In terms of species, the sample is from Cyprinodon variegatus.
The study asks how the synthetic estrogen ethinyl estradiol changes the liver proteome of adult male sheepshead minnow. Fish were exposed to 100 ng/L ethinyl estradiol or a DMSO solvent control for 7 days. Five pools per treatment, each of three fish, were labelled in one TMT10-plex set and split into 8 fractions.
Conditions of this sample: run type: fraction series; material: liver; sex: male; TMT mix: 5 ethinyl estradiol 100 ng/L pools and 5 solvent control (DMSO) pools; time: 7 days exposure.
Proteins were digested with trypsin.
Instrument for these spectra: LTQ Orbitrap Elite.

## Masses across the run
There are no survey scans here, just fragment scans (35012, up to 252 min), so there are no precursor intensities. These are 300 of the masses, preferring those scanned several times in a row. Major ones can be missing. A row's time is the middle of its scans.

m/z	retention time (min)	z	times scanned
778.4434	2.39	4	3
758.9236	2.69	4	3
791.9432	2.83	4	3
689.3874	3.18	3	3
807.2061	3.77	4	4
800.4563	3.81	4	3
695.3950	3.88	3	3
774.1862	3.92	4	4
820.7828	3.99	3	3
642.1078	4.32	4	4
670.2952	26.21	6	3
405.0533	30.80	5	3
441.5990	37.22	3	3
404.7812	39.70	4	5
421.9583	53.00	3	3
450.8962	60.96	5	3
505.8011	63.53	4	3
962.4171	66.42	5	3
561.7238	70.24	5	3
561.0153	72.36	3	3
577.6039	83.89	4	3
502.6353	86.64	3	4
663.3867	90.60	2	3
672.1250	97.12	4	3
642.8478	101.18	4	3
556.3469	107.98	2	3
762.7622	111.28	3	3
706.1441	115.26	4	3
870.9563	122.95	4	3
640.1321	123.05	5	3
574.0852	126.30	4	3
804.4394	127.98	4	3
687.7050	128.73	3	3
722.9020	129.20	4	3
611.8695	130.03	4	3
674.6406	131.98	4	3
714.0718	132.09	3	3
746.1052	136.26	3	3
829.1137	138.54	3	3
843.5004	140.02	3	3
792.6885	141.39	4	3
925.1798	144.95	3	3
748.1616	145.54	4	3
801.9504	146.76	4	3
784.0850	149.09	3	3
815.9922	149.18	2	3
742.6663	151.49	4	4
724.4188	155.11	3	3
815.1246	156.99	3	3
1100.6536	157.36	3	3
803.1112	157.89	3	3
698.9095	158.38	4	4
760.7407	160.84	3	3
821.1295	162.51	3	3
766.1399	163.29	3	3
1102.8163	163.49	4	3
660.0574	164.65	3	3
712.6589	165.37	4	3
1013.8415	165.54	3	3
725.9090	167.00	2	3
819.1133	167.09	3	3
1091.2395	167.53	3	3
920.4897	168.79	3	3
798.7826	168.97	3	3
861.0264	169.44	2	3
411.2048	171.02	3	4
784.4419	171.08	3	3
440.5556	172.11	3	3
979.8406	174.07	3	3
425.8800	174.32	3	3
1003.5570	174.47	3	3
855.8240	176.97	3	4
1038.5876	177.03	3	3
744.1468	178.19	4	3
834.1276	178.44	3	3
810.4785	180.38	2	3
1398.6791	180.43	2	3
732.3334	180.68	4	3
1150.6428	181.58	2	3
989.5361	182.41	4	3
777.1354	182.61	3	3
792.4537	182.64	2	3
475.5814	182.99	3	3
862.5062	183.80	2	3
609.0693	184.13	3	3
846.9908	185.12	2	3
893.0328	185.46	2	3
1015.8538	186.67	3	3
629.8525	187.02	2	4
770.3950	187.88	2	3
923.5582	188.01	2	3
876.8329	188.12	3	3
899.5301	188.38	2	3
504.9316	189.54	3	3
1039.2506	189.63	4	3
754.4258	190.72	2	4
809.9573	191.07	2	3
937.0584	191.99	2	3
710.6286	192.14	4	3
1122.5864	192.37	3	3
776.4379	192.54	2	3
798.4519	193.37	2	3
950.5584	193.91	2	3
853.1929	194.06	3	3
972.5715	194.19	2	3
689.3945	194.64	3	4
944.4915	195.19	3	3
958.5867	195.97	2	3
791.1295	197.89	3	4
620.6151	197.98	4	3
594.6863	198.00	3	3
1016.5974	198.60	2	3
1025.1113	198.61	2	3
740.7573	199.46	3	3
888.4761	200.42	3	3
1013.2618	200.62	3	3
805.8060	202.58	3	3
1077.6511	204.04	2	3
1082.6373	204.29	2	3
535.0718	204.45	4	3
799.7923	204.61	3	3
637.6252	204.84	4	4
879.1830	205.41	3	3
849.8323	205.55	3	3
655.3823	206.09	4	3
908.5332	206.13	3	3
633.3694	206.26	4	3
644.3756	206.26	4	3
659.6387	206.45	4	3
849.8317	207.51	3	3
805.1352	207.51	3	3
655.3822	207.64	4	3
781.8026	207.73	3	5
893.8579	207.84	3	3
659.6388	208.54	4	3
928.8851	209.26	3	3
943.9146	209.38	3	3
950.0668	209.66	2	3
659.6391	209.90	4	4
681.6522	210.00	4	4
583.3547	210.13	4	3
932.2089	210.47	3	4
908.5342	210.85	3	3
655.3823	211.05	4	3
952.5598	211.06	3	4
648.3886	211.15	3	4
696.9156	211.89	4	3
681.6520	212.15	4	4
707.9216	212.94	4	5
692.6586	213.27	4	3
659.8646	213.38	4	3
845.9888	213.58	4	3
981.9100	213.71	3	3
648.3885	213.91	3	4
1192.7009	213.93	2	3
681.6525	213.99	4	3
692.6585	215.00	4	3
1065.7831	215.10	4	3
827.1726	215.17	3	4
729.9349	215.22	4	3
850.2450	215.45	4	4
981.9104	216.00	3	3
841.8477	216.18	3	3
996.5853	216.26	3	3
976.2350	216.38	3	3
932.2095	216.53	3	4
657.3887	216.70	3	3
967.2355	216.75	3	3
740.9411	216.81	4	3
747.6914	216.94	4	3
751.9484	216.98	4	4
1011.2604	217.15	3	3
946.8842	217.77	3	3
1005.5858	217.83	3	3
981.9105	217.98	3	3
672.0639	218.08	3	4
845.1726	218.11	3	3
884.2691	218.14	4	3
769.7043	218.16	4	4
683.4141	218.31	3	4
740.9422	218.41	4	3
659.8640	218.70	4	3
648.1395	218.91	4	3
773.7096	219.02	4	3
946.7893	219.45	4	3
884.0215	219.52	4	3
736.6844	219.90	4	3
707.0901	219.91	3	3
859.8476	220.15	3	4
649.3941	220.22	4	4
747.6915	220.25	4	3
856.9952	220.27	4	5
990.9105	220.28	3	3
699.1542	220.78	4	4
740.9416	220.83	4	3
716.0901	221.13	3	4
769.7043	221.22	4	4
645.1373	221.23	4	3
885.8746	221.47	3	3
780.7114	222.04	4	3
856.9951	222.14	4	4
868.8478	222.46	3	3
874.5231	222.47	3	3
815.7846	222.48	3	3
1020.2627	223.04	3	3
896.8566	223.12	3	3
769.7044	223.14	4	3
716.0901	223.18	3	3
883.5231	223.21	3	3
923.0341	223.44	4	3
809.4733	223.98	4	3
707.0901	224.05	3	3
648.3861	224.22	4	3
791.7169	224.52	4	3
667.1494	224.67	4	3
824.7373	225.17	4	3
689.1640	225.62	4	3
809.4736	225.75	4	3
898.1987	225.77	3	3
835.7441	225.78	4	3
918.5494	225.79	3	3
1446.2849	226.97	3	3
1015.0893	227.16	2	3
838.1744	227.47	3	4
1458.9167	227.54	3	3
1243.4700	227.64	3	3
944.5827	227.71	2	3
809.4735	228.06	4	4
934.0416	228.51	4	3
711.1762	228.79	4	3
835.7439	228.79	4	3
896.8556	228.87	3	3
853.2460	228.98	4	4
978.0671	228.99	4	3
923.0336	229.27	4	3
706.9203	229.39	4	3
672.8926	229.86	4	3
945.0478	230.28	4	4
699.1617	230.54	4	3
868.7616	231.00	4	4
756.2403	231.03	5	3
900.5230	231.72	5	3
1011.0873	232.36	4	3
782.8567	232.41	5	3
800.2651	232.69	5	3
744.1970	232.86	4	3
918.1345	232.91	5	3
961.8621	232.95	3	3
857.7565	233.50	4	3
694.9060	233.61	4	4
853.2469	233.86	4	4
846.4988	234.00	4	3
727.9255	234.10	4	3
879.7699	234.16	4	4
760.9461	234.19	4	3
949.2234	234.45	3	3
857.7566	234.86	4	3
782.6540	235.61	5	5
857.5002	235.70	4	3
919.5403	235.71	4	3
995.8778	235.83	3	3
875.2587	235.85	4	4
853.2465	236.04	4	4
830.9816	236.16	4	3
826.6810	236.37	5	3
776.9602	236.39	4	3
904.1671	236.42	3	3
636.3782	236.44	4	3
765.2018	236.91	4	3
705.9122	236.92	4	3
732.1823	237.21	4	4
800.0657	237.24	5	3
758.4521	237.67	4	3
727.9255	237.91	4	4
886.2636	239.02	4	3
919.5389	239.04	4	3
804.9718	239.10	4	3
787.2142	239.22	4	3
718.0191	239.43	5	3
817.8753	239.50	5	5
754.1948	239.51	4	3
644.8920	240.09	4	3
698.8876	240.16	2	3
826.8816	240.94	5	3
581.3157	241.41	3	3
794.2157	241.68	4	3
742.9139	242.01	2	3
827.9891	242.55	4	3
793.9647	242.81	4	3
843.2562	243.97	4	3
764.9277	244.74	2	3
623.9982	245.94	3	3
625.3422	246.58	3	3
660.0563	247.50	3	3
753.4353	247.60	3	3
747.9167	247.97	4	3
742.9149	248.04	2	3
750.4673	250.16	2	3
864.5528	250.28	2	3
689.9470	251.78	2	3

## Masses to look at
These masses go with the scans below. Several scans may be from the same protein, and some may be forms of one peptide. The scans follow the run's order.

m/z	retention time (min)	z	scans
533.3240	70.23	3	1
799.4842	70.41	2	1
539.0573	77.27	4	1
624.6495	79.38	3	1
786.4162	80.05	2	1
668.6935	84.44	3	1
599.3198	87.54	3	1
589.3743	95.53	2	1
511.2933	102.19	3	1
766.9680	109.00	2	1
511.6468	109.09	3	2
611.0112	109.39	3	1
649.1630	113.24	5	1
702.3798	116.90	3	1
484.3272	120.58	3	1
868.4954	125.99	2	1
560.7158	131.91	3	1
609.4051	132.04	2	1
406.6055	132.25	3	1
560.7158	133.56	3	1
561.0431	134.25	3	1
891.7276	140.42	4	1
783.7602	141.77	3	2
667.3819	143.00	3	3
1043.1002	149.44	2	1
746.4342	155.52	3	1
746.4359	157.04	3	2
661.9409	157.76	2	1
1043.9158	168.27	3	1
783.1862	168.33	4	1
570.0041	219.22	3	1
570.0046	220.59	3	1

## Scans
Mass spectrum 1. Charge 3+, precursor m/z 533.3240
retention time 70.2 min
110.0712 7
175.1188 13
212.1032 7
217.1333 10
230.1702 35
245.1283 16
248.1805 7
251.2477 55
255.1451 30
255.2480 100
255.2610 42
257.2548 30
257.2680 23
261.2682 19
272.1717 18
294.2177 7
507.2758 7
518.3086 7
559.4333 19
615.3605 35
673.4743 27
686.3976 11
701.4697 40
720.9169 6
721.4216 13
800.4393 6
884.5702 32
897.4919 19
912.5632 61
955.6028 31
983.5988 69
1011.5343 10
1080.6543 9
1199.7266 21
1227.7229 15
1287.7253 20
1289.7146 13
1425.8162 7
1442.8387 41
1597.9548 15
Candidate: [+229.1629]-K[+229.1629]NPNAPFVPR - confident
Source protein: Alpha-1,4 glucan phosphorylase (A0A3Q2CIL7)
Labelled peaks:
y_1	175.12
internal-NP	212.10
internal-PF-CO	217.13
cleaved tag	230.17
internal-PF	245.13
y_2-NH3	255.15
y_2	272.17
b_1++	294.22
y_4	518.31
a_1	559.43
y_5	615.36
a_2	673.47
y_6	686.40
b_2	701.47
y_7	800.44
a_4	884.57
y_8	897.49
b_4	912.56
a_5	955.60
b_5	983.60
y_9	1011.53
b_6	1080.65
a_7	1199.73
b_7	1227.72
precursor	1597.95

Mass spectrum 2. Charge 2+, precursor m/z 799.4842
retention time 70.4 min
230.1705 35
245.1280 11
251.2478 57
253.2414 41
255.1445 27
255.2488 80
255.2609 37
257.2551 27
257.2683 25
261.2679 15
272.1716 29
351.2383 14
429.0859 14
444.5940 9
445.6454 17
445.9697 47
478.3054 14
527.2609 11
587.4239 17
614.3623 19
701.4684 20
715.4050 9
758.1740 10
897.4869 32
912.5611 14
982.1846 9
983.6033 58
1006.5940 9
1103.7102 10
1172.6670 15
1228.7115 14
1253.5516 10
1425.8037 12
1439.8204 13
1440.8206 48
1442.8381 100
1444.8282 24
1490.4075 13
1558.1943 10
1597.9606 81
The same neutral mass as scan 1, in a different charge state and at about the same time. Recurring here: scan 1's b_2, b_4, b_5, y_2 and y_8.
Candidate: [+229.1629]-K[+229.1629]NPNAPFVPR - confident
Source protein: Alpha-1,4 glucan phosphorylase (A0A3Q2CIL7)
Labelled peaks:
cleaved tag	230.17
y_2-NH3	255.14
y_2	272.17
internal-PNAPF	527.26
b_1	587.42
b_7++	614.36
b_2	701.47
y_8	897.49
b_4	912.56
b_5	983.60

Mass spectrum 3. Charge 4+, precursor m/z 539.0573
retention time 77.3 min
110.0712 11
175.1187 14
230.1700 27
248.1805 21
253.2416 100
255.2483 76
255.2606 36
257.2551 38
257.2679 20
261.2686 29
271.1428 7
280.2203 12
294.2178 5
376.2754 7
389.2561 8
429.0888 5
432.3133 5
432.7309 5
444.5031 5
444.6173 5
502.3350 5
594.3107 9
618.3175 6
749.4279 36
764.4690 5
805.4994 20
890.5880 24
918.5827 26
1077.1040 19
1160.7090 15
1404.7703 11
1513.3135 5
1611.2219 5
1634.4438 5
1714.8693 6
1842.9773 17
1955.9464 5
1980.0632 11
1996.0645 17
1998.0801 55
Candidate: [+229.1629]-K[+229.1629]MSLIEEDGC[+57.0215]K[+229.1629]R - confident
Source protein: Alpha-1,4 glucan phosphorylase (A0A3Q2CIL7)
Labelled peaks:
y_1	175.12
cleaved tag	230.17
b_1++	294.22
y_5++	432.73
y_8++	618.32
y_4	749.43
b_3	805.50
a_4	890.59
b_4	918.58
precursor++	1077.10
b_6	1160.71
b_8	1404.77

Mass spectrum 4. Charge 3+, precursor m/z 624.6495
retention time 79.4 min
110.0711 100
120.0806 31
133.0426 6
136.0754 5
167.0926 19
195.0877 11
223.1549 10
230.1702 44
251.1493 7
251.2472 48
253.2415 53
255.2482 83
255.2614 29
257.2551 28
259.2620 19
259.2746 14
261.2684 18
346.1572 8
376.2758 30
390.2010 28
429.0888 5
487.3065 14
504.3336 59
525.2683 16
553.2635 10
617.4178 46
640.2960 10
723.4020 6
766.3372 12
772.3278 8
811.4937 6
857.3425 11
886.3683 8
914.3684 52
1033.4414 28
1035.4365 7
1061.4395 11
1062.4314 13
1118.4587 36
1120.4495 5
Candidate: [+229.1629]-C[+57.0215]YSC[+57.0215]GGFGHIQK[+229.1629] - confident
Source protein: CCHC-type zinc finger, nucleic acid binding protein a (A0A3Q2GIR4)
Labelled peaks:
H immonium	110.07
F immonium	120.08
C(cam) immonium	133.04
Y immonium	136.08
internal-GH-CO	167.09
internal-GH	195.09
internal-HI-CO	223.15
cleaved tag	230.17
internal-HI	251.15
y_1	376.28
b_1	390.20
y_2-NH3	487.31
y_2	504.33
a_2	525.27
b_2	553.26
y_3	617.42
b_3	640.30
y_5	811.49
b_5	857.34
a_6	886.37
b_6	914.37
a_7	1033.44
b_7	1061.44
b_8	1118.46

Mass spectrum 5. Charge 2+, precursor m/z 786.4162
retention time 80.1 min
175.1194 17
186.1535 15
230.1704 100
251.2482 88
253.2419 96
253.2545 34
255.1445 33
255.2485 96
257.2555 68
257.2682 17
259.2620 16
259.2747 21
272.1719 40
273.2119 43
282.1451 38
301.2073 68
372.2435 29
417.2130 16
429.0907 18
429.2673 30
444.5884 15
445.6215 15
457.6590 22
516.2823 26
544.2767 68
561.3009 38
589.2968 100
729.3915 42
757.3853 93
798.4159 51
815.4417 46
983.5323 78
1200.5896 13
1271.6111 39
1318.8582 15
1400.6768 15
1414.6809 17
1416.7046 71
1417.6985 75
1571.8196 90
Candidate: [+229.1629]-AAGC[+57.0215]PAPPSYVPR - confident
Source protein: glucuronosyltransferase (A0A3Q2GNB6)
Labelled peaks:
y_1	175.12
cleaved tag	230.17
y_2-NH3	255.14
y_2	272.17
a_1	273.21
internal-PPS	282.15
b_1	301.21
b_2	372.24
b_3	429.27
internal-PPSYV	544.28
a_4	561.30
b_4	589.30
a_6	729.39
b_6	757.39
y_7-NH3	798.42
y_7	815.44
y_9	983.53
y_11	1200.59
y_12	1271.61
precursor	1571.82

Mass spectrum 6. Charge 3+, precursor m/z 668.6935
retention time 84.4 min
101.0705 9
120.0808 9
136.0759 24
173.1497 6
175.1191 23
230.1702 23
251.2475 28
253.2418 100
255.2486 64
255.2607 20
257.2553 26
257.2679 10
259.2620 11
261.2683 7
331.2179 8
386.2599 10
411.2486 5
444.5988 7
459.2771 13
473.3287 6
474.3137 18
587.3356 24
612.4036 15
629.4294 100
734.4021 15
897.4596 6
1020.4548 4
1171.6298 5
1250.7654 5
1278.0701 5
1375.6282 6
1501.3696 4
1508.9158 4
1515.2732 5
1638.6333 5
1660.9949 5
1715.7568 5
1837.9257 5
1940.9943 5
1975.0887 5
Candidate: [+229.1629]-TQQFYYEADPK[+229.1629]R - confident
Source protein: Alpha-1,4 glucan phosphorylase (A0A3Q2CIL7)
Labelled peaks:
Q immonium	101.07
F immonium	120.08
Y immonium	136.08
y_1	175.12
cleaved tag	230.17
b_1	331.22
b_2	459.28
b_3	587.34
y_3-NH3	612.40
y_3	629.43
b_4	734.40
b_5	897.46
b_9	1375.63

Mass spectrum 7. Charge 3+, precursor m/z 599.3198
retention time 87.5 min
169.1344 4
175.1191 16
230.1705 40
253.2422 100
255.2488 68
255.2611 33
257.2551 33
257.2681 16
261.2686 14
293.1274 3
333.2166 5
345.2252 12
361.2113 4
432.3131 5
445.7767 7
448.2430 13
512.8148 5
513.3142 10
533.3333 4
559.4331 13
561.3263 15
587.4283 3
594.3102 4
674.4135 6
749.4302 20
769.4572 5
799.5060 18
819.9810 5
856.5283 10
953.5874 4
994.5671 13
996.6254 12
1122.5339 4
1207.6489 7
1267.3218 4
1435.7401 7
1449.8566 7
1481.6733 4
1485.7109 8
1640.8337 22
Relative to scan 3, this peptide measures about 357.26 Da lighter. The peaks in common include scan 3's y_1 and y_4. Shifted by that mass: scan 3's b_3 to 448.24 (b_2 here), b_4 to 561.33 (b_3 here).
Candidate: [+229.1629]-MSLIEEDGC[+57.0215]K[+229.1629]R - confident
Source protein: Alpha-1,4 glucan phosphorylase (A0A3Q2CIL7)
Labelled peaks:
y_1	175.12
cleaved tag	230.17
a_1	333.22
b_1	361.21
b_2	448.24
a_3	533.33
b_3	561.33
b_4	674.41
y_4	749.43
y_7	1122.53
y_10	1435.74
Probably mixed in: [+229.1629]-K[+229.1629]PDGPAPVIDAVR (3+), giving y_3 345.23, y_7 769.46, b_3 799.51, b_4 856.53, b_5 953.59, y_10 994.57

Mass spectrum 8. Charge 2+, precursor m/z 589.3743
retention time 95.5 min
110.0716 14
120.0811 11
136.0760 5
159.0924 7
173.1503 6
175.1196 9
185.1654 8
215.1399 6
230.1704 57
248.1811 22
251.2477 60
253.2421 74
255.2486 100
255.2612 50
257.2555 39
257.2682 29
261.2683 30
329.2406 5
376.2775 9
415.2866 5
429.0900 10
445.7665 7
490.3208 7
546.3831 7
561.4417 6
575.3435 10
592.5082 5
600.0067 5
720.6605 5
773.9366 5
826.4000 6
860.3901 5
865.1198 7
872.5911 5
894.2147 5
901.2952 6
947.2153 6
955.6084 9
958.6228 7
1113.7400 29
Candidate: no confident match

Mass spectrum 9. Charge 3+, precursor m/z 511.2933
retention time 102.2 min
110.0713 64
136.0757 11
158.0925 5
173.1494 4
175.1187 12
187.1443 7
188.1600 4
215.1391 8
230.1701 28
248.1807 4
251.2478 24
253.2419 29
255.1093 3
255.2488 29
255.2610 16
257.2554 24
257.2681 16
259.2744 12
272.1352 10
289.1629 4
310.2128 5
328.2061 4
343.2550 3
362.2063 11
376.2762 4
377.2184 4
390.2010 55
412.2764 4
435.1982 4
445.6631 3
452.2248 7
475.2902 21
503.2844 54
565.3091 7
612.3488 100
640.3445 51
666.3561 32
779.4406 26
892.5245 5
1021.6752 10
Candidate: [+229.1629]-C[+57.0215]LHIITLYNR - confident
Source protein: Alpha-1,4 glucan phosphorylase (A0A3Q2CIL7)
Labelled peaks:
H immonium	110.07
Y immonium	136.08
y_1-NH3	158.09
y_1	175.12
internal-IT-CO	187.14
internal-IT	215.14
cleaved tag	230.17
y_2-NH3	272.14
y_2	289.16
a_1	362.21
b_4++	377.22
b_1	390.20
y_3-NH3	435.20
y_3	452.22
a_2	475.29
b_2	503.28
y_4	565.31
a_3	612.35
b_3	640.34
y_5	666.36
y_6	779.44
y_7	892.52

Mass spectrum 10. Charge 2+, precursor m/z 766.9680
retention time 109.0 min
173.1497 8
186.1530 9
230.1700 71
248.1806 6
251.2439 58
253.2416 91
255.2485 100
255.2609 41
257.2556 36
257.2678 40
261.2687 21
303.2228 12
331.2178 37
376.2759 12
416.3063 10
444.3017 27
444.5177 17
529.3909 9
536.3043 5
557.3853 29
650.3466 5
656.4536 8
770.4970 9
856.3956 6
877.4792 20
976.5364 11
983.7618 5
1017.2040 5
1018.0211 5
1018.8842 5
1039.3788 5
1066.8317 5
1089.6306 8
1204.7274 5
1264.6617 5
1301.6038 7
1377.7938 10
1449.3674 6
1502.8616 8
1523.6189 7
Candidate: [+229.1629]-TILVGGINC[+57.0215]K[+229.1629] - confident
Source protein: glucuronosyltransferase (A0A3Q2GNB6)
Labelled peaks:
cleaved tag	230.17
a_1	303.22
b_1	331.22
y_1	376.28
a_2	416.31
b_2	444.30
a_3	529.39
y_2	536.30
b_3	557.39
y_3	650.35
b_4	656.45
b_6	770.50
y_6	877.48
y_7	976.54
y_8	1089.63

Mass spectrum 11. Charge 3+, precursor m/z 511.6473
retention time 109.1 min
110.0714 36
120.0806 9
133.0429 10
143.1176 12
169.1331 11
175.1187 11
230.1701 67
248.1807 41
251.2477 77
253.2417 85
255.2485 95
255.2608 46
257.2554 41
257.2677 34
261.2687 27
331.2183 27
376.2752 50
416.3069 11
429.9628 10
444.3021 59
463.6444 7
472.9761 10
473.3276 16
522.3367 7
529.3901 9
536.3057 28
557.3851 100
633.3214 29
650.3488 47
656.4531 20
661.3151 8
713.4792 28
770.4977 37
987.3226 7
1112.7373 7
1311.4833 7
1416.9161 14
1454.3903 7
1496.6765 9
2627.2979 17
Same neutral mass as scan 10, at another charge and at about the same time. Shared peaks include scan 10's b_1, b_2, b_3, b_4, b_6, y_1, y_2 and y_3.
Candidate: [+229.1629]-TILVGGINC[+57.0215]K[+229.1629] - confident
Source protein: glucuronosyltransferase (A0A3Q2GNB6)
Labelled peaks:
C(cam) immonium	133.04
cleaved tag	230.17
b_1	331.22
y_1	376.28
a_2	416.31
b_2	444.30
a_3	529.39
y_2	536.31
b_3	557.39
y_3-NH3	633.32
y_3	650.35
b_4	656.45
b_5	713.48
b_6	770.50

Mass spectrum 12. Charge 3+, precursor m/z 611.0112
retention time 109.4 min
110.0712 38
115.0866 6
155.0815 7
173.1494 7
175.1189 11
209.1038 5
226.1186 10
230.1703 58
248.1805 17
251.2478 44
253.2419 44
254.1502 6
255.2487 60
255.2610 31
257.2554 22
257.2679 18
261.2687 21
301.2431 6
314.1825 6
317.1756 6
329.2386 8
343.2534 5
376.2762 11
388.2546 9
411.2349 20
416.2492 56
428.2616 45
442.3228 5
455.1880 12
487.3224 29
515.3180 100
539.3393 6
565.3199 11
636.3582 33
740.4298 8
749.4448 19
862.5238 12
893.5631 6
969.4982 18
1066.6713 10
Candidate: [+229.1629]-WVPQNDLLAHPGVR - confident
Source protein: glucuronosyltransferase (A0A3Q2GNB6)
Labelled peaks:
H immonium	110.07
internal-PG	155.08
y_1	175.12
internal-AH	209.10
internal-PQ	226.12
cleaved tag	230.17
internal-PGV	254.15
y_3-NH3	314.18
a_1	388.25
y_4-NH3	411.23
b_1	416.25
y_4	428.26
internal-PQND	455.19
a_2	487.32
b_2	515.32
y_5	565.32
y_6	636.36
b_4	740.43
y_7	749.44
y_8	862.52
b_6	969.50

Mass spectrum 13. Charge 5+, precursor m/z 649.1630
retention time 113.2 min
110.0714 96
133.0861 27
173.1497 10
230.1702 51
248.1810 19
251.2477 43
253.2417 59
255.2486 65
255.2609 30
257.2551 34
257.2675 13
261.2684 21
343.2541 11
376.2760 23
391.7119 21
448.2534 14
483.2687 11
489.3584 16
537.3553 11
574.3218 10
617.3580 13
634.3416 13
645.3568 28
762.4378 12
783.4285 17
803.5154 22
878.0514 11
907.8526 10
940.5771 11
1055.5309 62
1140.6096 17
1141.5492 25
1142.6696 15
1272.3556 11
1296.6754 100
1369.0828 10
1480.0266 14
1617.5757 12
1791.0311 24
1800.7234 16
Candidate: [+229.1629]-VNMAHLC[+57.0215]IVGSHAVN[+0.9840]GVAQIHSNIIK[+229.1629] - leaning; else [+229.1629]-VNMAHLC[+57.0215]IVGSHAVNGVAQIHSNIIK[+229.1629] picked at isotope +1 - doubtful
Source protein: Alpha-1,4 glucan phosphorylase (A0A3Q2CIL7)
Labelled peaks for the leading candidate:
H immonium	110.07
cleaved tag	230.17
y_1	376.28
b_5++	391.71
b_6++	448.25
y_2	489.36
b_3	574.32
a_4	617.36
b_9++	634.34
b_4	645.36
y_12++	762.44
y_5	803.52
y_6	940.58
b_7	1055.53

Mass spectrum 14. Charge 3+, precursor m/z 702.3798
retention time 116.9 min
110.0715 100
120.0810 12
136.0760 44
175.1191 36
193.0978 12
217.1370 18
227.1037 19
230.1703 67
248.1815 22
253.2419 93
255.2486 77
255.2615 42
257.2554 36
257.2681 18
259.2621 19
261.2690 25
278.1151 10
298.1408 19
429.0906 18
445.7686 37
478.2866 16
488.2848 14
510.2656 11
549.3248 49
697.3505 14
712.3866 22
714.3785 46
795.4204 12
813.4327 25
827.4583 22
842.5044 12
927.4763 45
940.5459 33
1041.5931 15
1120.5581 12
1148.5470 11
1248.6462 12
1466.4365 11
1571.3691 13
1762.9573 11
Candidate: [+229.1629]-TFAYTNHTILPEALER - confident
Source protein: Alpha-1,4 glucan phosphorylase (A0A3Q2CIL7)
Labelled peaks:
H immonium	110.07
F immonium	120.08
Y immonium	136.08
y_1	175.12
internal-PE	227.10
cleaved tag	230.17
internal-PEA	298.14
b_2	478.29
y_4	488.28
b_3	549.32
y_6-NH3	697.35
b_4	712.39
y_6	714.38
b_5-H2O	795.42
b_5	813.43
y_7	827.46
b_6	927.48
y_8	940.55
y_9	1041.59
b_8-NH3	1148.55

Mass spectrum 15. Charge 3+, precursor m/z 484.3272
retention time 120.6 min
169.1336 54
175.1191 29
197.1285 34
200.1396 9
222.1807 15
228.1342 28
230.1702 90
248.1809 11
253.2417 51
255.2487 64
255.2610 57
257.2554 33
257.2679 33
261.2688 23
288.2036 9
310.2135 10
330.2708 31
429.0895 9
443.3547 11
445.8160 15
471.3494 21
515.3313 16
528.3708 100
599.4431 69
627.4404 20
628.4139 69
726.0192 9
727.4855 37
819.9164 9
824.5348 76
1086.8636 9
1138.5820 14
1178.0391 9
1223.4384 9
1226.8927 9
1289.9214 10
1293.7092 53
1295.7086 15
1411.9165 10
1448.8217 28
Candidate: K[+229.1629]LGVPVINLLR - confident
Source protein: glucuronosyltransferase (A0A3Q2GNB6)
Labelled peaks:
y_1	175.12
cleaved tag	230.17
y_2	288.20
internal-PVI	310.21
a_1	330.27
a_2	443.35
b_2	471.35
y_4	515.33
b_3	528.37
a_4	599.44
b_4	627.44
y_5	628.41
y_6	727.49
y_7	824.53

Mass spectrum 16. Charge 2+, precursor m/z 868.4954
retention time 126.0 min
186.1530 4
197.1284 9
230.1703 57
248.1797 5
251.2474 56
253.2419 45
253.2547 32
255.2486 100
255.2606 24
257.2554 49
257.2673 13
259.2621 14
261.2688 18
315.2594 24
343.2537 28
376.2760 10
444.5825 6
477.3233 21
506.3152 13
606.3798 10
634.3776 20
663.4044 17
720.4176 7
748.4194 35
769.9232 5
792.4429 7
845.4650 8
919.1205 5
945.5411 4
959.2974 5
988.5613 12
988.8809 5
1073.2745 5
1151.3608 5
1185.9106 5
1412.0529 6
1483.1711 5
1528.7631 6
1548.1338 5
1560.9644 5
Candidate: [+229.1629]-LYQNPVEWTK[+229.1629] - confident
Source protein: Alpha-1,4 glucan phosphorylase (A0A3Q2CIL7)
Labelled peaks:
cleaved tag	230.17
a_1	315.26
b_1	343.25
y_1	376.28
y_2	477.32
b_2	506.32
a_3	606.38
b_3	634.38
y_3	663.40
b_4	748.42
y_4	792.44
b_5	845.47
y_6	988.56

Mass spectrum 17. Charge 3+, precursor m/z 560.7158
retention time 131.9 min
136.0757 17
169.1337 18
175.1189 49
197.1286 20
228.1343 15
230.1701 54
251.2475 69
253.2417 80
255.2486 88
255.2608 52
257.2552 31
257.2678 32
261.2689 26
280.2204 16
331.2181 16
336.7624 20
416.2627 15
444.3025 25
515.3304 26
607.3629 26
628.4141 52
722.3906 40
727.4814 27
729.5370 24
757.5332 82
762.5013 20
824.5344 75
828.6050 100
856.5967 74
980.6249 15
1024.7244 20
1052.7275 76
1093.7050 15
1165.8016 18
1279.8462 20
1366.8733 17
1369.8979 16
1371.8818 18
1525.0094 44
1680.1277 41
Compared with scan 15, the neutral mass is about 229.17 Da heavier. Recurring here: that scan's y_1, y_4, y_5, y_6 and y_7. Moved by the same mass: scan 15's b_3 to 757.53, b_4 to 856.60.
Candidate: [+229.1629]-K[+229.1629]LGVPVINLLR - confident
Source protein: glucuronosyltransferase (A0A3Q2GNB6)
Labelled peaks:
y_1	175.12
cleaved tag	230.17
y_4	515.33
y_5	628.41
y_6	727.48
a_3	729.54
b_3	757.53
y_7	824.53
a_4	828.61
b_4	856.60
y_9	980.62
a_6	1024.72
b_6	1052.73
y_10	1093.71
b_7	1165.80
b_8	1279.85
precursor	1680.13

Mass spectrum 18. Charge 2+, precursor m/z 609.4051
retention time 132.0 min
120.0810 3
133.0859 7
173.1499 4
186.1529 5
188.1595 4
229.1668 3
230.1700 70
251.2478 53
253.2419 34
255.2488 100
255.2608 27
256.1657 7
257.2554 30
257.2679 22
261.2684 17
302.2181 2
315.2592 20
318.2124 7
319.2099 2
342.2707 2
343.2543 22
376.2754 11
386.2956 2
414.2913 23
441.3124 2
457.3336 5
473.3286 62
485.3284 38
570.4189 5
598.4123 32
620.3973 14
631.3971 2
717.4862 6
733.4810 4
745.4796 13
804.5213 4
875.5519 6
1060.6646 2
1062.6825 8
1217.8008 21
Candidate: [+229.1629]-IAALFPK[+229.1629] - confident
Source protein: Alpha-1,4 glucan phosphorylase (A0A3Q2CIL7)
Labelled peaks:
F immonium	120.08
cleaved tag	230.17
internal-AAL	256.17
a_1	315.26
b_1	343.25
y_1	376.28
a_2	386.30
b_2	414.29
a_3	457.33
y_2	473.33
b_3	485.33
a_4	570.42
b_4	598.41
y_3	620.40
a_5	717.49
y_4	733.48
b_5	745.48
y_5	804.52
y_6	875.55
precursor	1217.80

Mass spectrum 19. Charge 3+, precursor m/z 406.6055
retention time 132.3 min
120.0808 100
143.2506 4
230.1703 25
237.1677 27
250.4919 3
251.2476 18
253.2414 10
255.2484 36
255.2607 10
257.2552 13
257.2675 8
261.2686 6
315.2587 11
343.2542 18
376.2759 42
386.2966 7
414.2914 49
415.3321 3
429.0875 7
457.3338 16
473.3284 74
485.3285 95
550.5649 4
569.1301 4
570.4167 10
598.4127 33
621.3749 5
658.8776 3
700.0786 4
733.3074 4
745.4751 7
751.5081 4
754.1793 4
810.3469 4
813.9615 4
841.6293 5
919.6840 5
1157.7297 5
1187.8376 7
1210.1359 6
The same neutral mass as scan 18, at another charge and at about the same time. Shared peaks include that scan's b_1, b_2, b_3, b_4, b_5, y_1 and y_2.
Candidate: [+229.1629]-IAALFPK[+229.1629] - confident
Source protein: Alpha-1,4 glucan phosphorylase (A0A3Q2CIL7)
Labelled peaks:
F immonium	120.08
cleaved tag	230.17
y_2++	237.17
a_1	315.26
b_1	343.25
y_1	376.28
a_2	386.30
b_2	414.29
a_3	457.33
y_2	473.33
b_3	485.33
a_4	570.42
b_4	598.41
b_5	745.48

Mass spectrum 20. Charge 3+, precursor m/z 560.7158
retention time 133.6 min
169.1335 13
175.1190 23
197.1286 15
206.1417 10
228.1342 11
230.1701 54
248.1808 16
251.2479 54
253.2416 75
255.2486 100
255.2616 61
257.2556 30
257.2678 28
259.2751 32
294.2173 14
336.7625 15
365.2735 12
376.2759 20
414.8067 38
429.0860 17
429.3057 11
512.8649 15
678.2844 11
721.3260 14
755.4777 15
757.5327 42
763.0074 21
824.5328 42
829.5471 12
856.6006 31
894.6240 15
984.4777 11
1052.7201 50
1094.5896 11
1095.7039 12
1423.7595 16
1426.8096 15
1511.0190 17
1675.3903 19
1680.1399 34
The same precursor as scan 17, but 2 min later. Shared peaks include scan 17's b_3, b_4, b_6, y_1 and y_7.
Candidate: [+229.1629]-K[+229.1629]LGVPVINLLR - confident
Source protein: glucuronosyltransferase (A0A3Q2GNB6)
Labelled peaks:
y_1	175.12
cleaved tag	230.17
b_1++	294.22
b_3	757.53
y_7	824.53
b_4	856.60
b_6	1052.72

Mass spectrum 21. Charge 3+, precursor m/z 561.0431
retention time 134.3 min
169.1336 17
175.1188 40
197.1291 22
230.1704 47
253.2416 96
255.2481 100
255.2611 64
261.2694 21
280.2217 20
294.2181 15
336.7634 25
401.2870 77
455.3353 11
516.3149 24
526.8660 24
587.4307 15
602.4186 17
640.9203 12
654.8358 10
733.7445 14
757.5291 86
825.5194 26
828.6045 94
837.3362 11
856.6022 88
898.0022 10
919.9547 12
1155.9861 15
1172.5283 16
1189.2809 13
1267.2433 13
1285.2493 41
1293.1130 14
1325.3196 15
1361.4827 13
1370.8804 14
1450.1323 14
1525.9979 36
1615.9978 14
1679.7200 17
Compared with scan 17, the neutral mass is about 0.98 Da heavier. Shared peaks include scan 17's b_3, b_4 and y_1. Shifted by that mass: scan 17's y_4 to 516.31, y_7 to 825.52.
Candidate: [+229.1629]-K[+229.1629]LGVPVIN[+0.9840]LLR - confident
Source protein: glucuronosyltransferase (A0A3Q2GNB6)
Labelled peaks:
y_1	175.12
cleaved tag	230.17
b_1++	294.22
y_3	401.29
y_4	516.31
b_6++	526.87
b_1	587.43
b_8++	640.92
b_3	757.53
y_7	825.52
a_4	828.60
b_4	856.60

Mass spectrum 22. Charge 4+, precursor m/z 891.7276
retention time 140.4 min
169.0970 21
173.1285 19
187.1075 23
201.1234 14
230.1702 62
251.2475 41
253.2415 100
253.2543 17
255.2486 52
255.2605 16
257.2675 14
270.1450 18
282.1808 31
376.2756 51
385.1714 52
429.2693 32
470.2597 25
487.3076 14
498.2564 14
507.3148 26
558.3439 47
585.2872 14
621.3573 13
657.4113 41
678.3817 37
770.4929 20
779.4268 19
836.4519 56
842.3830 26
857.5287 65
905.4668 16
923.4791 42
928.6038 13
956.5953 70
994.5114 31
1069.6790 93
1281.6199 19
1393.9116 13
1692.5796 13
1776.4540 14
Candidate: VSLAEK[+229.1629]VIPATDLSEQISTAGTEASGTGNMK[+229.1629] - fairly confident
Source protein: Alpha-1,4 glucan phosphorylase (A0A3Q2CIL7)
Labelled peaks:
b_2-H2O	169.10
internal-SL-CO	173.13
b_2	187.11
internal-SL	201.12
cleaved tag	230.17
internal-PAT	270.15
b_3-H2O	282.18
y_1	376.28
internal-PATD	385.17
b_6++	429.27
internal-EK[+229.1629]	487.31
internal-PATDL	498.26
y_2	507.31
internal-AEK[+229.1629]	558.34
internal-PATDLS	585.29
y_3	621.36
internal-AEK[+229.1629]V	657.41
y_4	678.38
y_5	779.43
y_6	836.45
b_6	857.53
y_7-H2O	905.47
y_7	923.48
a_7	928.60
b_7	956.60
y_8	994.51
b_8	1069.68
y_11	1281.62

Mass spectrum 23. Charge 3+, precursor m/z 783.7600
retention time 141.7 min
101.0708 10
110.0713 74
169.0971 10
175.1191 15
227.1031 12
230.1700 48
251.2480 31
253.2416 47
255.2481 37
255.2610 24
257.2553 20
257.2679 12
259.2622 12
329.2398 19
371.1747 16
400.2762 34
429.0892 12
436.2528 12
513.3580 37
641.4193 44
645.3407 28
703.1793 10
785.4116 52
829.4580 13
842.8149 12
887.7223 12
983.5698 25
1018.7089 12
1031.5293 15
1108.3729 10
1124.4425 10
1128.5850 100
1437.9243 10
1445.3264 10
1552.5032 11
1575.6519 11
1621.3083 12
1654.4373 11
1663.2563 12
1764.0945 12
Candidate: [+229.1629]-VAIQLNDTHPAMAIPELMR - confident
Source protein: Alpha-1,4 glucan phosphorylase (A0A3Q2CIL7)
Labelled peaks:
Q immonium	101.07
H immonium	110.07
internal-PA	169.10
y_1	175.12
internal-PE	227.10
cleaved tag	230.17
b_1	329.24
internal-PAMA	371.17
b_2	400.28
b_3	513.36
b_4	641.42
y_5	645.34
y_7	829.46
b_7	983.57
y_9	1031.53
y_10	1128.59

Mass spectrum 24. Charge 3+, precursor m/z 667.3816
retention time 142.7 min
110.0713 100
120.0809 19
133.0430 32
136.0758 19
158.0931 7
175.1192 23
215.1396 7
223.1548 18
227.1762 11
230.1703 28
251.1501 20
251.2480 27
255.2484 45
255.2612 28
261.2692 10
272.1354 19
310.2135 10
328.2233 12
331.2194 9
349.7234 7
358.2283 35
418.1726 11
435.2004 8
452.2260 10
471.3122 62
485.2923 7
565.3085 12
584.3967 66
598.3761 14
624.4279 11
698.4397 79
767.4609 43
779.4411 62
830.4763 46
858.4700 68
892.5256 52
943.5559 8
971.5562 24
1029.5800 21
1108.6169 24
Against scan 9, this peptide measures about 468.26 Da heavier. Recurring here: that scan's y_1, y_3, y_4, y_6 and y_7. Shifted by that mass: scan 9's b_1 to 858.47 (b_5 here), b_2 to 971.56 (b_6 here), b_3 to 1108.62 (b_7 here).
Candidate: [+229.1629]-QLLNC[+57.0215]LHIITLYNR - confident
Source protein: Alpha-1,4 glucan phosphorylase (A0A3Q2CIL7)
Labelled peaks:
H immonium	110.07
C(cam) immonium	133.04
Y immonium	136.08
y_1-NH3	158.09
y_1	175.12
internal-IT	215.14
internal-LH-CO	223.15
internal-LL	227.18
cleaved tag	230.17
internal-LH	251.15
y_2-NH3	272.14
internal-IIT-H2O	310.21
internal-IIT	328.22
b_1	358.23
y_3-NH3	435.20
y_3	452.23
b_2	471.31
y_4	565.31
b_3	584.40
b_4	698.44
y_6	779.44
a_5	830.48
b_5	858.47
y_7	892.53
a_6	943.56
b_6	971.56
y_8	1029.58
b_7	1108.62

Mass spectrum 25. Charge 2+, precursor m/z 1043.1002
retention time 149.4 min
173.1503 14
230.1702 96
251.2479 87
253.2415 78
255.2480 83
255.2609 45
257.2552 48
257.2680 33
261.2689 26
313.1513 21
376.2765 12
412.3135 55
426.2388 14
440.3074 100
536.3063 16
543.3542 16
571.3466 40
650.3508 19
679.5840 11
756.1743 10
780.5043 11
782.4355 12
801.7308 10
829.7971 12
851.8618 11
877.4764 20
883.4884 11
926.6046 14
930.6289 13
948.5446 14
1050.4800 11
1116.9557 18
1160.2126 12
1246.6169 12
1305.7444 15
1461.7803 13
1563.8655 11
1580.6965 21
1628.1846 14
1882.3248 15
Compared with scan 10, this peptide measures about 552.26 Da heavier. Recurring here: that scan's y_1, y_2, y_3 and y_6. Moved by the same mass: that scan's b_1 to 883.49 (b_6 here).
Candidate: [+229.1629]-PLMPNTILVGGINC[+57.0215]K[+229.1629] - confident
Source protein: glucuronosyltransferase (A0A3Q2GNB6)
Labelled peaks:
cleaved tag	230.17
internal-PNT	313.15
y_1	376.28
a_2	412.31
b_2	440.31
y_2	536.31
a_3	543.35
b_3	571.35
y_3	650.35
b_5	782.44
y_6	877.48
b_6	883.49
b_11-NH3	1305.74

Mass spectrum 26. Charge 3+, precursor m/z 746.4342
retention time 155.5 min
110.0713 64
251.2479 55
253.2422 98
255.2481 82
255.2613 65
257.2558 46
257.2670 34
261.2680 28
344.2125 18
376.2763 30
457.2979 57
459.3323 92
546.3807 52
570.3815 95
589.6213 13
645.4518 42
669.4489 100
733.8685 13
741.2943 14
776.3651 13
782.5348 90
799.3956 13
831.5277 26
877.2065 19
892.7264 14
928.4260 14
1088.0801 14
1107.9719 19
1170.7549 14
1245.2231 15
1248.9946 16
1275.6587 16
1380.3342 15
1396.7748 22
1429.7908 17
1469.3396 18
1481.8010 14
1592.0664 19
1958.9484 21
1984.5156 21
Candidate: [+229.1629]-NLLVIPMDGSHWVGIK[+229.1629] - confident
Source protein: glucuronosyltransferase (A0A3Q2GNB6)
Labelled peaks:
H immonium	110.07
b_1	344.21
y_1	376.28
b_2	457.30
y_3	546.38
b_3	570.38
y_4	645.45
b_4	669.45
b_5	782.53
y_5	831.53

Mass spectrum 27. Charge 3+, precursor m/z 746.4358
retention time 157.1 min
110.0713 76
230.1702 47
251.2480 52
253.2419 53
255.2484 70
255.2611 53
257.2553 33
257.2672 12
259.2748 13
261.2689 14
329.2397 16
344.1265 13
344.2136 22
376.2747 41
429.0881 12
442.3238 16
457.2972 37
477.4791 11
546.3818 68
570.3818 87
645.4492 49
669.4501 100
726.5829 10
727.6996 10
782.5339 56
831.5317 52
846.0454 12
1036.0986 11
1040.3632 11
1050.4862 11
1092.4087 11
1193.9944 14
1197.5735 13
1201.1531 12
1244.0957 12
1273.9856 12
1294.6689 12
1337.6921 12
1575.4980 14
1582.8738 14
The same precursor as scan 26, but 2 min later. Shared peaks include that scan's b_2, b_3, b_4, b_5, y_1, y_3, y_4 and y_5.
Candidate: [+229.1629]-NLLVIPMDGSHWVGIK[+229.1629] - confident
Source protein: glucuronosyltransferase (A0A3Q2GNB6)
Labelled peaks:
H immonium	110.07
cleaved tag	230.17
internal-PMD	344.13
b_1	344.21
y_1	376.27
b_2	457.30
y_3	546.38
b_3	570.38
y_4	645.45
b_4	669.45
b_5	782.53
y_5	831.53

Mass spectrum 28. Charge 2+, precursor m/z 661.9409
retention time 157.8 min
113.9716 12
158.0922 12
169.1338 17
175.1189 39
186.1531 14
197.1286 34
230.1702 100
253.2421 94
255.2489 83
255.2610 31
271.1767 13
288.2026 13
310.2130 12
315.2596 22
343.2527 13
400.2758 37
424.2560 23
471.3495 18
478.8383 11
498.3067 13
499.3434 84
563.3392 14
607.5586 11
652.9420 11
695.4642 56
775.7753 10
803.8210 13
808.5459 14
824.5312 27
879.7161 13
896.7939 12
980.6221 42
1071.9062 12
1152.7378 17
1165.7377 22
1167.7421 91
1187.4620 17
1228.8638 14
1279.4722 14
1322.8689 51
Against scan 15, the neutral mass is about 128.09 Da lighter. Recurring here: scan 15's y_1, y_2 and y_7. Shifted by that mass: that scan's b_2 to 343.25 (b_1 here), b_3 to 400.28 (b_2 here), b_4 to 499.34 (b_3 here).
Candidate: [+229.1629]-LGVPVINLLR - confident
Source protein: glucuronosyltransferase (A0A3Q2GNB6)
Labelled peaks:
y_1-NH3	158.09
y_1	175.12
cleaved tag	230.17
y_2-NH3	271.18
y_2	288.20
internal-PVI	310.21
a_1	315.26
b_1	343.25
b_2	400.28
internal-PVIN	424.26
a_3	471.35
y_4-NH3	498.31
b_3	499.34
b_5	695.46
b_6	808.55
y_7	824.53
y_9	980.62
precursor	1322.87

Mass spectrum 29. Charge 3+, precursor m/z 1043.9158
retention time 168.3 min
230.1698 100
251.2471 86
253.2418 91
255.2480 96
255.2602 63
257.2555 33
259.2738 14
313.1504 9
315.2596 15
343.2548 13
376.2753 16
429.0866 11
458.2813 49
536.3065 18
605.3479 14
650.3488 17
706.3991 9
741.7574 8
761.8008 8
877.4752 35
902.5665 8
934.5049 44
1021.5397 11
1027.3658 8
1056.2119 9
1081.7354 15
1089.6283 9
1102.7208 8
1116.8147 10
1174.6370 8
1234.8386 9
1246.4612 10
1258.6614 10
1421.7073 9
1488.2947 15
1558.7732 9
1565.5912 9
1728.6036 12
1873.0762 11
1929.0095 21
Compared with scan 25, this peptide measures about 1044.54 Da heavier. The peaks in common include scan 25's y_1, y_2, y_3 and y_6.
Candidate: [+229.1629]-IDFTLDSPRPLMPNTILVGGINC[+57.0215]K[+229.1629] - fairly confident
Source protein: glucuronosyltransferase (A0A3Q2GNB6)
Labelled peaks:
cleaved tag	230.17
internal-PNT	313.15
a_1	315.26
b_1	343.25
y_1	376.28
b_2	458.28
y_2	536.31
b_3	605.35
y_3	650.35
b_4	706.40
y_6	877.48
b_6	934.50
b_7	1021.54
y_8	1089.63

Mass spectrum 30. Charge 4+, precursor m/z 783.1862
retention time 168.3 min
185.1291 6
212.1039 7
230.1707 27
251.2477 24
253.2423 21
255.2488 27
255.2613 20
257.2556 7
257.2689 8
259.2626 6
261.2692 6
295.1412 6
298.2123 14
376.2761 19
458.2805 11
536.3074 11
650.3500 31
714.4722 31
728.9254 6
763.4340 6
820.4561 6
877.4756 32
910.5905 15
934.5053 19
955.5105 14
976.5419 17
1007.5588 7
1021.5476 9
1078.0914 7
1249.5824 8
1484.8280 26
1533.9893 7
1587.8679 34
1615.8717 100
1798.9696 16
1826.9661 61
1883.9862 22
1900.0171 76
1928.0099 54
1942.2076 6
Same neutral mass as scan 29, at another charge and at about the same time. The peaks in common include that scan's b_2, b_6, b_7, y_1, y_2, y_3 and y_6.
Candidate: [+229.1629]-IDFTLDSPRPLMPNTILVGGINC[+57.0215]K[+229.1629] - confident
Source protein: glucuronosyltransferase (A0A3Q2GNB6)
Labelled peaks:
internal-PN	212.10
cleaved tag	230.17
y_1	376.28
b_2	458.28
y_2	536.31
y_3	650.35
y_4	763.43
y_5	820.46
y_6	877.48
b_6	934.51
b_15-H2O++	955.51
y_7	976.54
b_7	1021.55
b_11	1484.83
a_12	1587.87
b_12	1615.87
a_14	1798.97
b_14	1826.97
a_15	1900.02
b_15	1928.01

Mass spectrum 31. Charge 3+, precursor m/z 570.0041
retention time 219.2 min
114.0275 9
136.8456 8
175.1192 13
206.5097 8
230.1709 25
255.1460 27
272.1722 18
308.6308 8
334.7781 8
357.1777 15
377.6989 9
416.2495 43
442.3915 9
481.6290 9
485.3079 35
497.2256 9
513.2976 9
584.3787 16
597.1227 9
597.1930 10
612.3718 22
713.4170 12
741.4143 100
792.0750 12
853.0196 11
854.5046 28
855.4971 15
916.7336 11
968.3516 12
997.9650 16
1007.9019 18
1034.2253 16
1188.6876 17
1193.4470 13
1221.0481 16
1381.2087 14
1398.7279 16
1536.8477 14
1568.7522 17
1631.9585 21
Candidate: [+229.1629]-WPVELLENLLPR - confident
Source protein: Alpha-1,4 glucan phosphorylase (A0A3Q2CIL7)
Labelled peaks:
y_1	175.12
cleaved tag	230.17
y_2-NH3	255.15
y_2	272.17
internal-LEN	357.18
b_1	416.25
a_2	485.31
b_2	513.30
a_3	584.38
b_3	612.37
a_4	713.42
b_4	741.41
b_5	854.50

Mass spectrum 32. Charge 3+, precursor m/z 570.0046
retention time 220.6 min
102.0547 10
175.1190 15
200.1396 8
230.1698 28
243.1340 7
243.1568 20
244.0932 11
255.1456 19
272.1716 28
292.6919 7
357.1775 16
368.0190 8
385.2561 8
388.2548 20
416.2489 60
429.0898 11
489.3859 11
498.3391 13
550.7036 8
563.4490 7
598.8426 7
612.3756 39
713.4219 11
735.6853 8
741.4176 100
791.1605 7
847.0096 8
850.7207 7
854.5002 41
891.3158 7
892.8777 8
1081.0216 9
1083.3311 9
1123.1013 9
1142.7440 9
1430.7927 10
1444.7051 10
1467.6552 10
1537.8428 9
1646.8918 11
Same precursor as scan 31. Shared peaks include that scan's b_1, b_3, b_4, b_5, y_1 and y_2.
Candidate: [+229.1629]-WPVELLENLLPR - confident
Source protein: Alpha-1,4 glucan phosphorylase (A0A3Q2CIL7)
Labelled peaks:
E immonium	102.05
y_1	175.12
cleaved tag	230.17
internal-EL	243.13
internal-EN	244.09
y_2-NH3	255.15
y_2	272.17
internal-LEN	357.18
y_3	385.26
a_1	388.25
b_1	416.25
y_4	498.34
b_3	612.38
a_4	713.42
b_4	741.42
b_5	854.50

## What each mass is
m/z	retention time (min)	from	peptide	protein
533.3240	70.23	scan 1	[+229.1629]-K[+229.1629]NPNAPFVPR	Alpha-1,4 glucan phosphorylase (A0A3Q2CIL7)
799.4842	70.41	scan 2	[+229.1629]-K[+229.1629]NPNAPFVPR	Alpha-1,4 glucan phosphorylase (A0A3Q2CIL7)
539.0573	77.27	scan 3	[+229.1629]-K[+229.1629]MSLIEEDGC[+57.0215]K[+229.1629]R	Alpha-1,4 glucan phosphorylase (A0A3Q2CIL7)
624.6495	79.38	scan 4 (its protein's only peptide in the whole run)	[+229.1629]-C[+57.0215]YSC[+57.0215]GGFGHIQK[+229.1629]	CCHC-type zinc finger, nucleic acid binding protein a (A0A3Q2GIR4) (rests on one peptide)
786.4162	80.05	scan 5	[+229.1629]-AAGC[+57.0215]PAPPSYVPR	glucuronosyltransferase (A0A3Q2GNB6)
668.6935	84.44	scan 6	[+229.1629]-TQQFYYEADPK[+229.1629]R	Alpha-1,4 glucan phosphorylase (A0A3Q2CIL7)
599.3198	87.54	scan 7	[+229.1629]-MSLIEEDGC[+57.0215]K[+229.1629]R	Alpha-1,4 glucan phosphorylase (A0A3Q2CIL7)
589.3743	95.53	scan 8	unassigned	-
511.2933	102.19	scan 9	[+229.1629]-C[+57.0215]LHIITLYNR	Alpha-1,4 glucan phosphorylase (A0A3Q2CIL7)
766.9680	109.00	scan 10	[+229.1629]-TILVGGINC[+57.0215]K[+229.1629]	glucuronosyltransferase (A0A3Q2GNB6)
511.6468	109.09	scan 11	[+229.1629]-TILVGGINC[+57.0215]K[+229.1629]	glucuronosyltransferase (A0A3Q2GNB6)
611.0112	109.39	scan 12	[+229.1629]-WVPQNDLLAHPGVR	glucuronosyltransferase (A0A3Q2GNB6)
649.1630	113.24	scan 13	[+229.1629]-VNMAHLC[+57.0215]IVGSHAVN[+0.9840]GVAQIHSNIIK[+229.1629] (uncertain)	Alpha-1,4 glucan phosphorylase (A0A3Q2CIL7)
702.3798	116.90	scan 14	[+229.1629]-TFAYTNHTILPEALER	Alpha-1,4 glucan phosphorylase (A0A3Q2CIL7)
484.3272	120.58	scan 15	K[+229.1629]LGVPVINLLR	glucuronosyltransferase (A0A3Q2GNB6)
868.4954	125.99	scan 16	[+229.1629]-LYQNPVEWTK[+229.1629]	Alpha-1,4 glucan phosphorylase (A0A3Q2CIL7)
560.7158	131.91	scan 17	[+229.1629]-K[+229.1629]LGVPVINLLR	glucuronosyltransferase (A0A3Q2GNB6)
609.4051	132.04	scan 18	[+229.1629]-IAALFPK[+229.1629]	Alpha-1,4 glucan phosphorylase (A0A3Q2CIL7)
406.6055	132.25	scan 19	[+229.1629]-IAALFPK[+229.1629]	Alpha-1,4 glucan phosphorylase (A0A3Q2CIL7)
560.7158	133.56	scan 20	[+229.1629]-K[+229.1629]LGVPVINLLR	glucuronosyltransferase (A0A3Q2GNB6)
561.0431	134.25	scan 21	[+229.1629]-K[+229.1629]LGVPVIN[+0.9840]LLR	glucuronosyltransferase (A0A3Q2GNB6)
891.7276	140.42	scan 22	VSLAEK[+229.1629]VIPATDLSEQISTAGTEASGTGNMK[+229.1629]	Alpha-1,4 glucan phosphorylase (A0A3Q2CIL7)
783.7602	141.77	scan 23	[+229.1629]-VAIQLNDTHPAMAIPELMR	Alpha-1,4 glucan phosphorylase (A0A3Q2CIL7)
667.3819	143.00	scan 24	[+229.1629]-QLLNC[+57.0215]LHIITLYNR	Alpha-1,4 glucan phosphorylase (A0A3Q2CIL7)
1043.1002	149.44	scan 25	[+229.1629]-PLMPNTILVGGINC[+57.0215]K[+229.1629]	glucuronosyltransferase (A0A3Q2GNB6)
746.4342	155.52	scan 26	[+229.1629]-NLLVIPMDGSHWVGIK[+229.1629]	glucuronosyltransferase (A0A3Q2GNB6)
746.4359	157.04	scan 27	[+229.1629]-NLLVIPMDGSHWVGIK[+229.1629]	glucuronosyltransferase (A0A3Q2GNB6)
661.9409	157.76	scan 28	[+229.1629]-LGVPVINLLR	glucuronosyltransferase (A0A3Q2GNB6)
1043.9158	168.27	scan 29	[+229.1629]-IDFTLDSPRPLMPNTILVGGINC[+57.0215]K[+229.1629]	glucuronosyltransferase (A0A3Q2GNB6)
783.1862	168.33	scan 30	[+229.1629]-IDFTLDSPRPLMPNTILVGGINC[+57.0215]K[+229.1629]	glucuronosyltransferase (A0A3Q2GNB6)
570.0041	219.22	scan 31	[+229.1629]-WPVELLENLLPR	Alpha-1,4 glucan phosphorylase (A0A3Q2CIL7)
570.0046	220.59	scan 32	[+229.1629]-WPVELLENLLPR	Alpha-1,4 glucan phosphorylase (A0A3Q2CIL7)

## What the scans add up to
- Scans 1, 2, 3, 6, 7, 9, 13, 14, 16, 18, 19, 22, 23, 24, 31 and 32: 13 peptides of Alpha-1,4 glucan phosphorylase (A0A3Q2CIL7). These scans cover residues 116-127, 377-395, 415-442, 458-464, 471-508, 620-633, 636-645, 694-724 and 834-843 of its 898 residues.
- Scans 5, 10, 11, 12, 15, 17, 20, 21, 25, 26, 27, 28, 29 and 30: 8 peptides of glucuronosyltransferase (A0A3Q2GNB6). These scans cover residues 58-73, 193-203, 213-225, 288-311 and 382-395 of its 552 residues.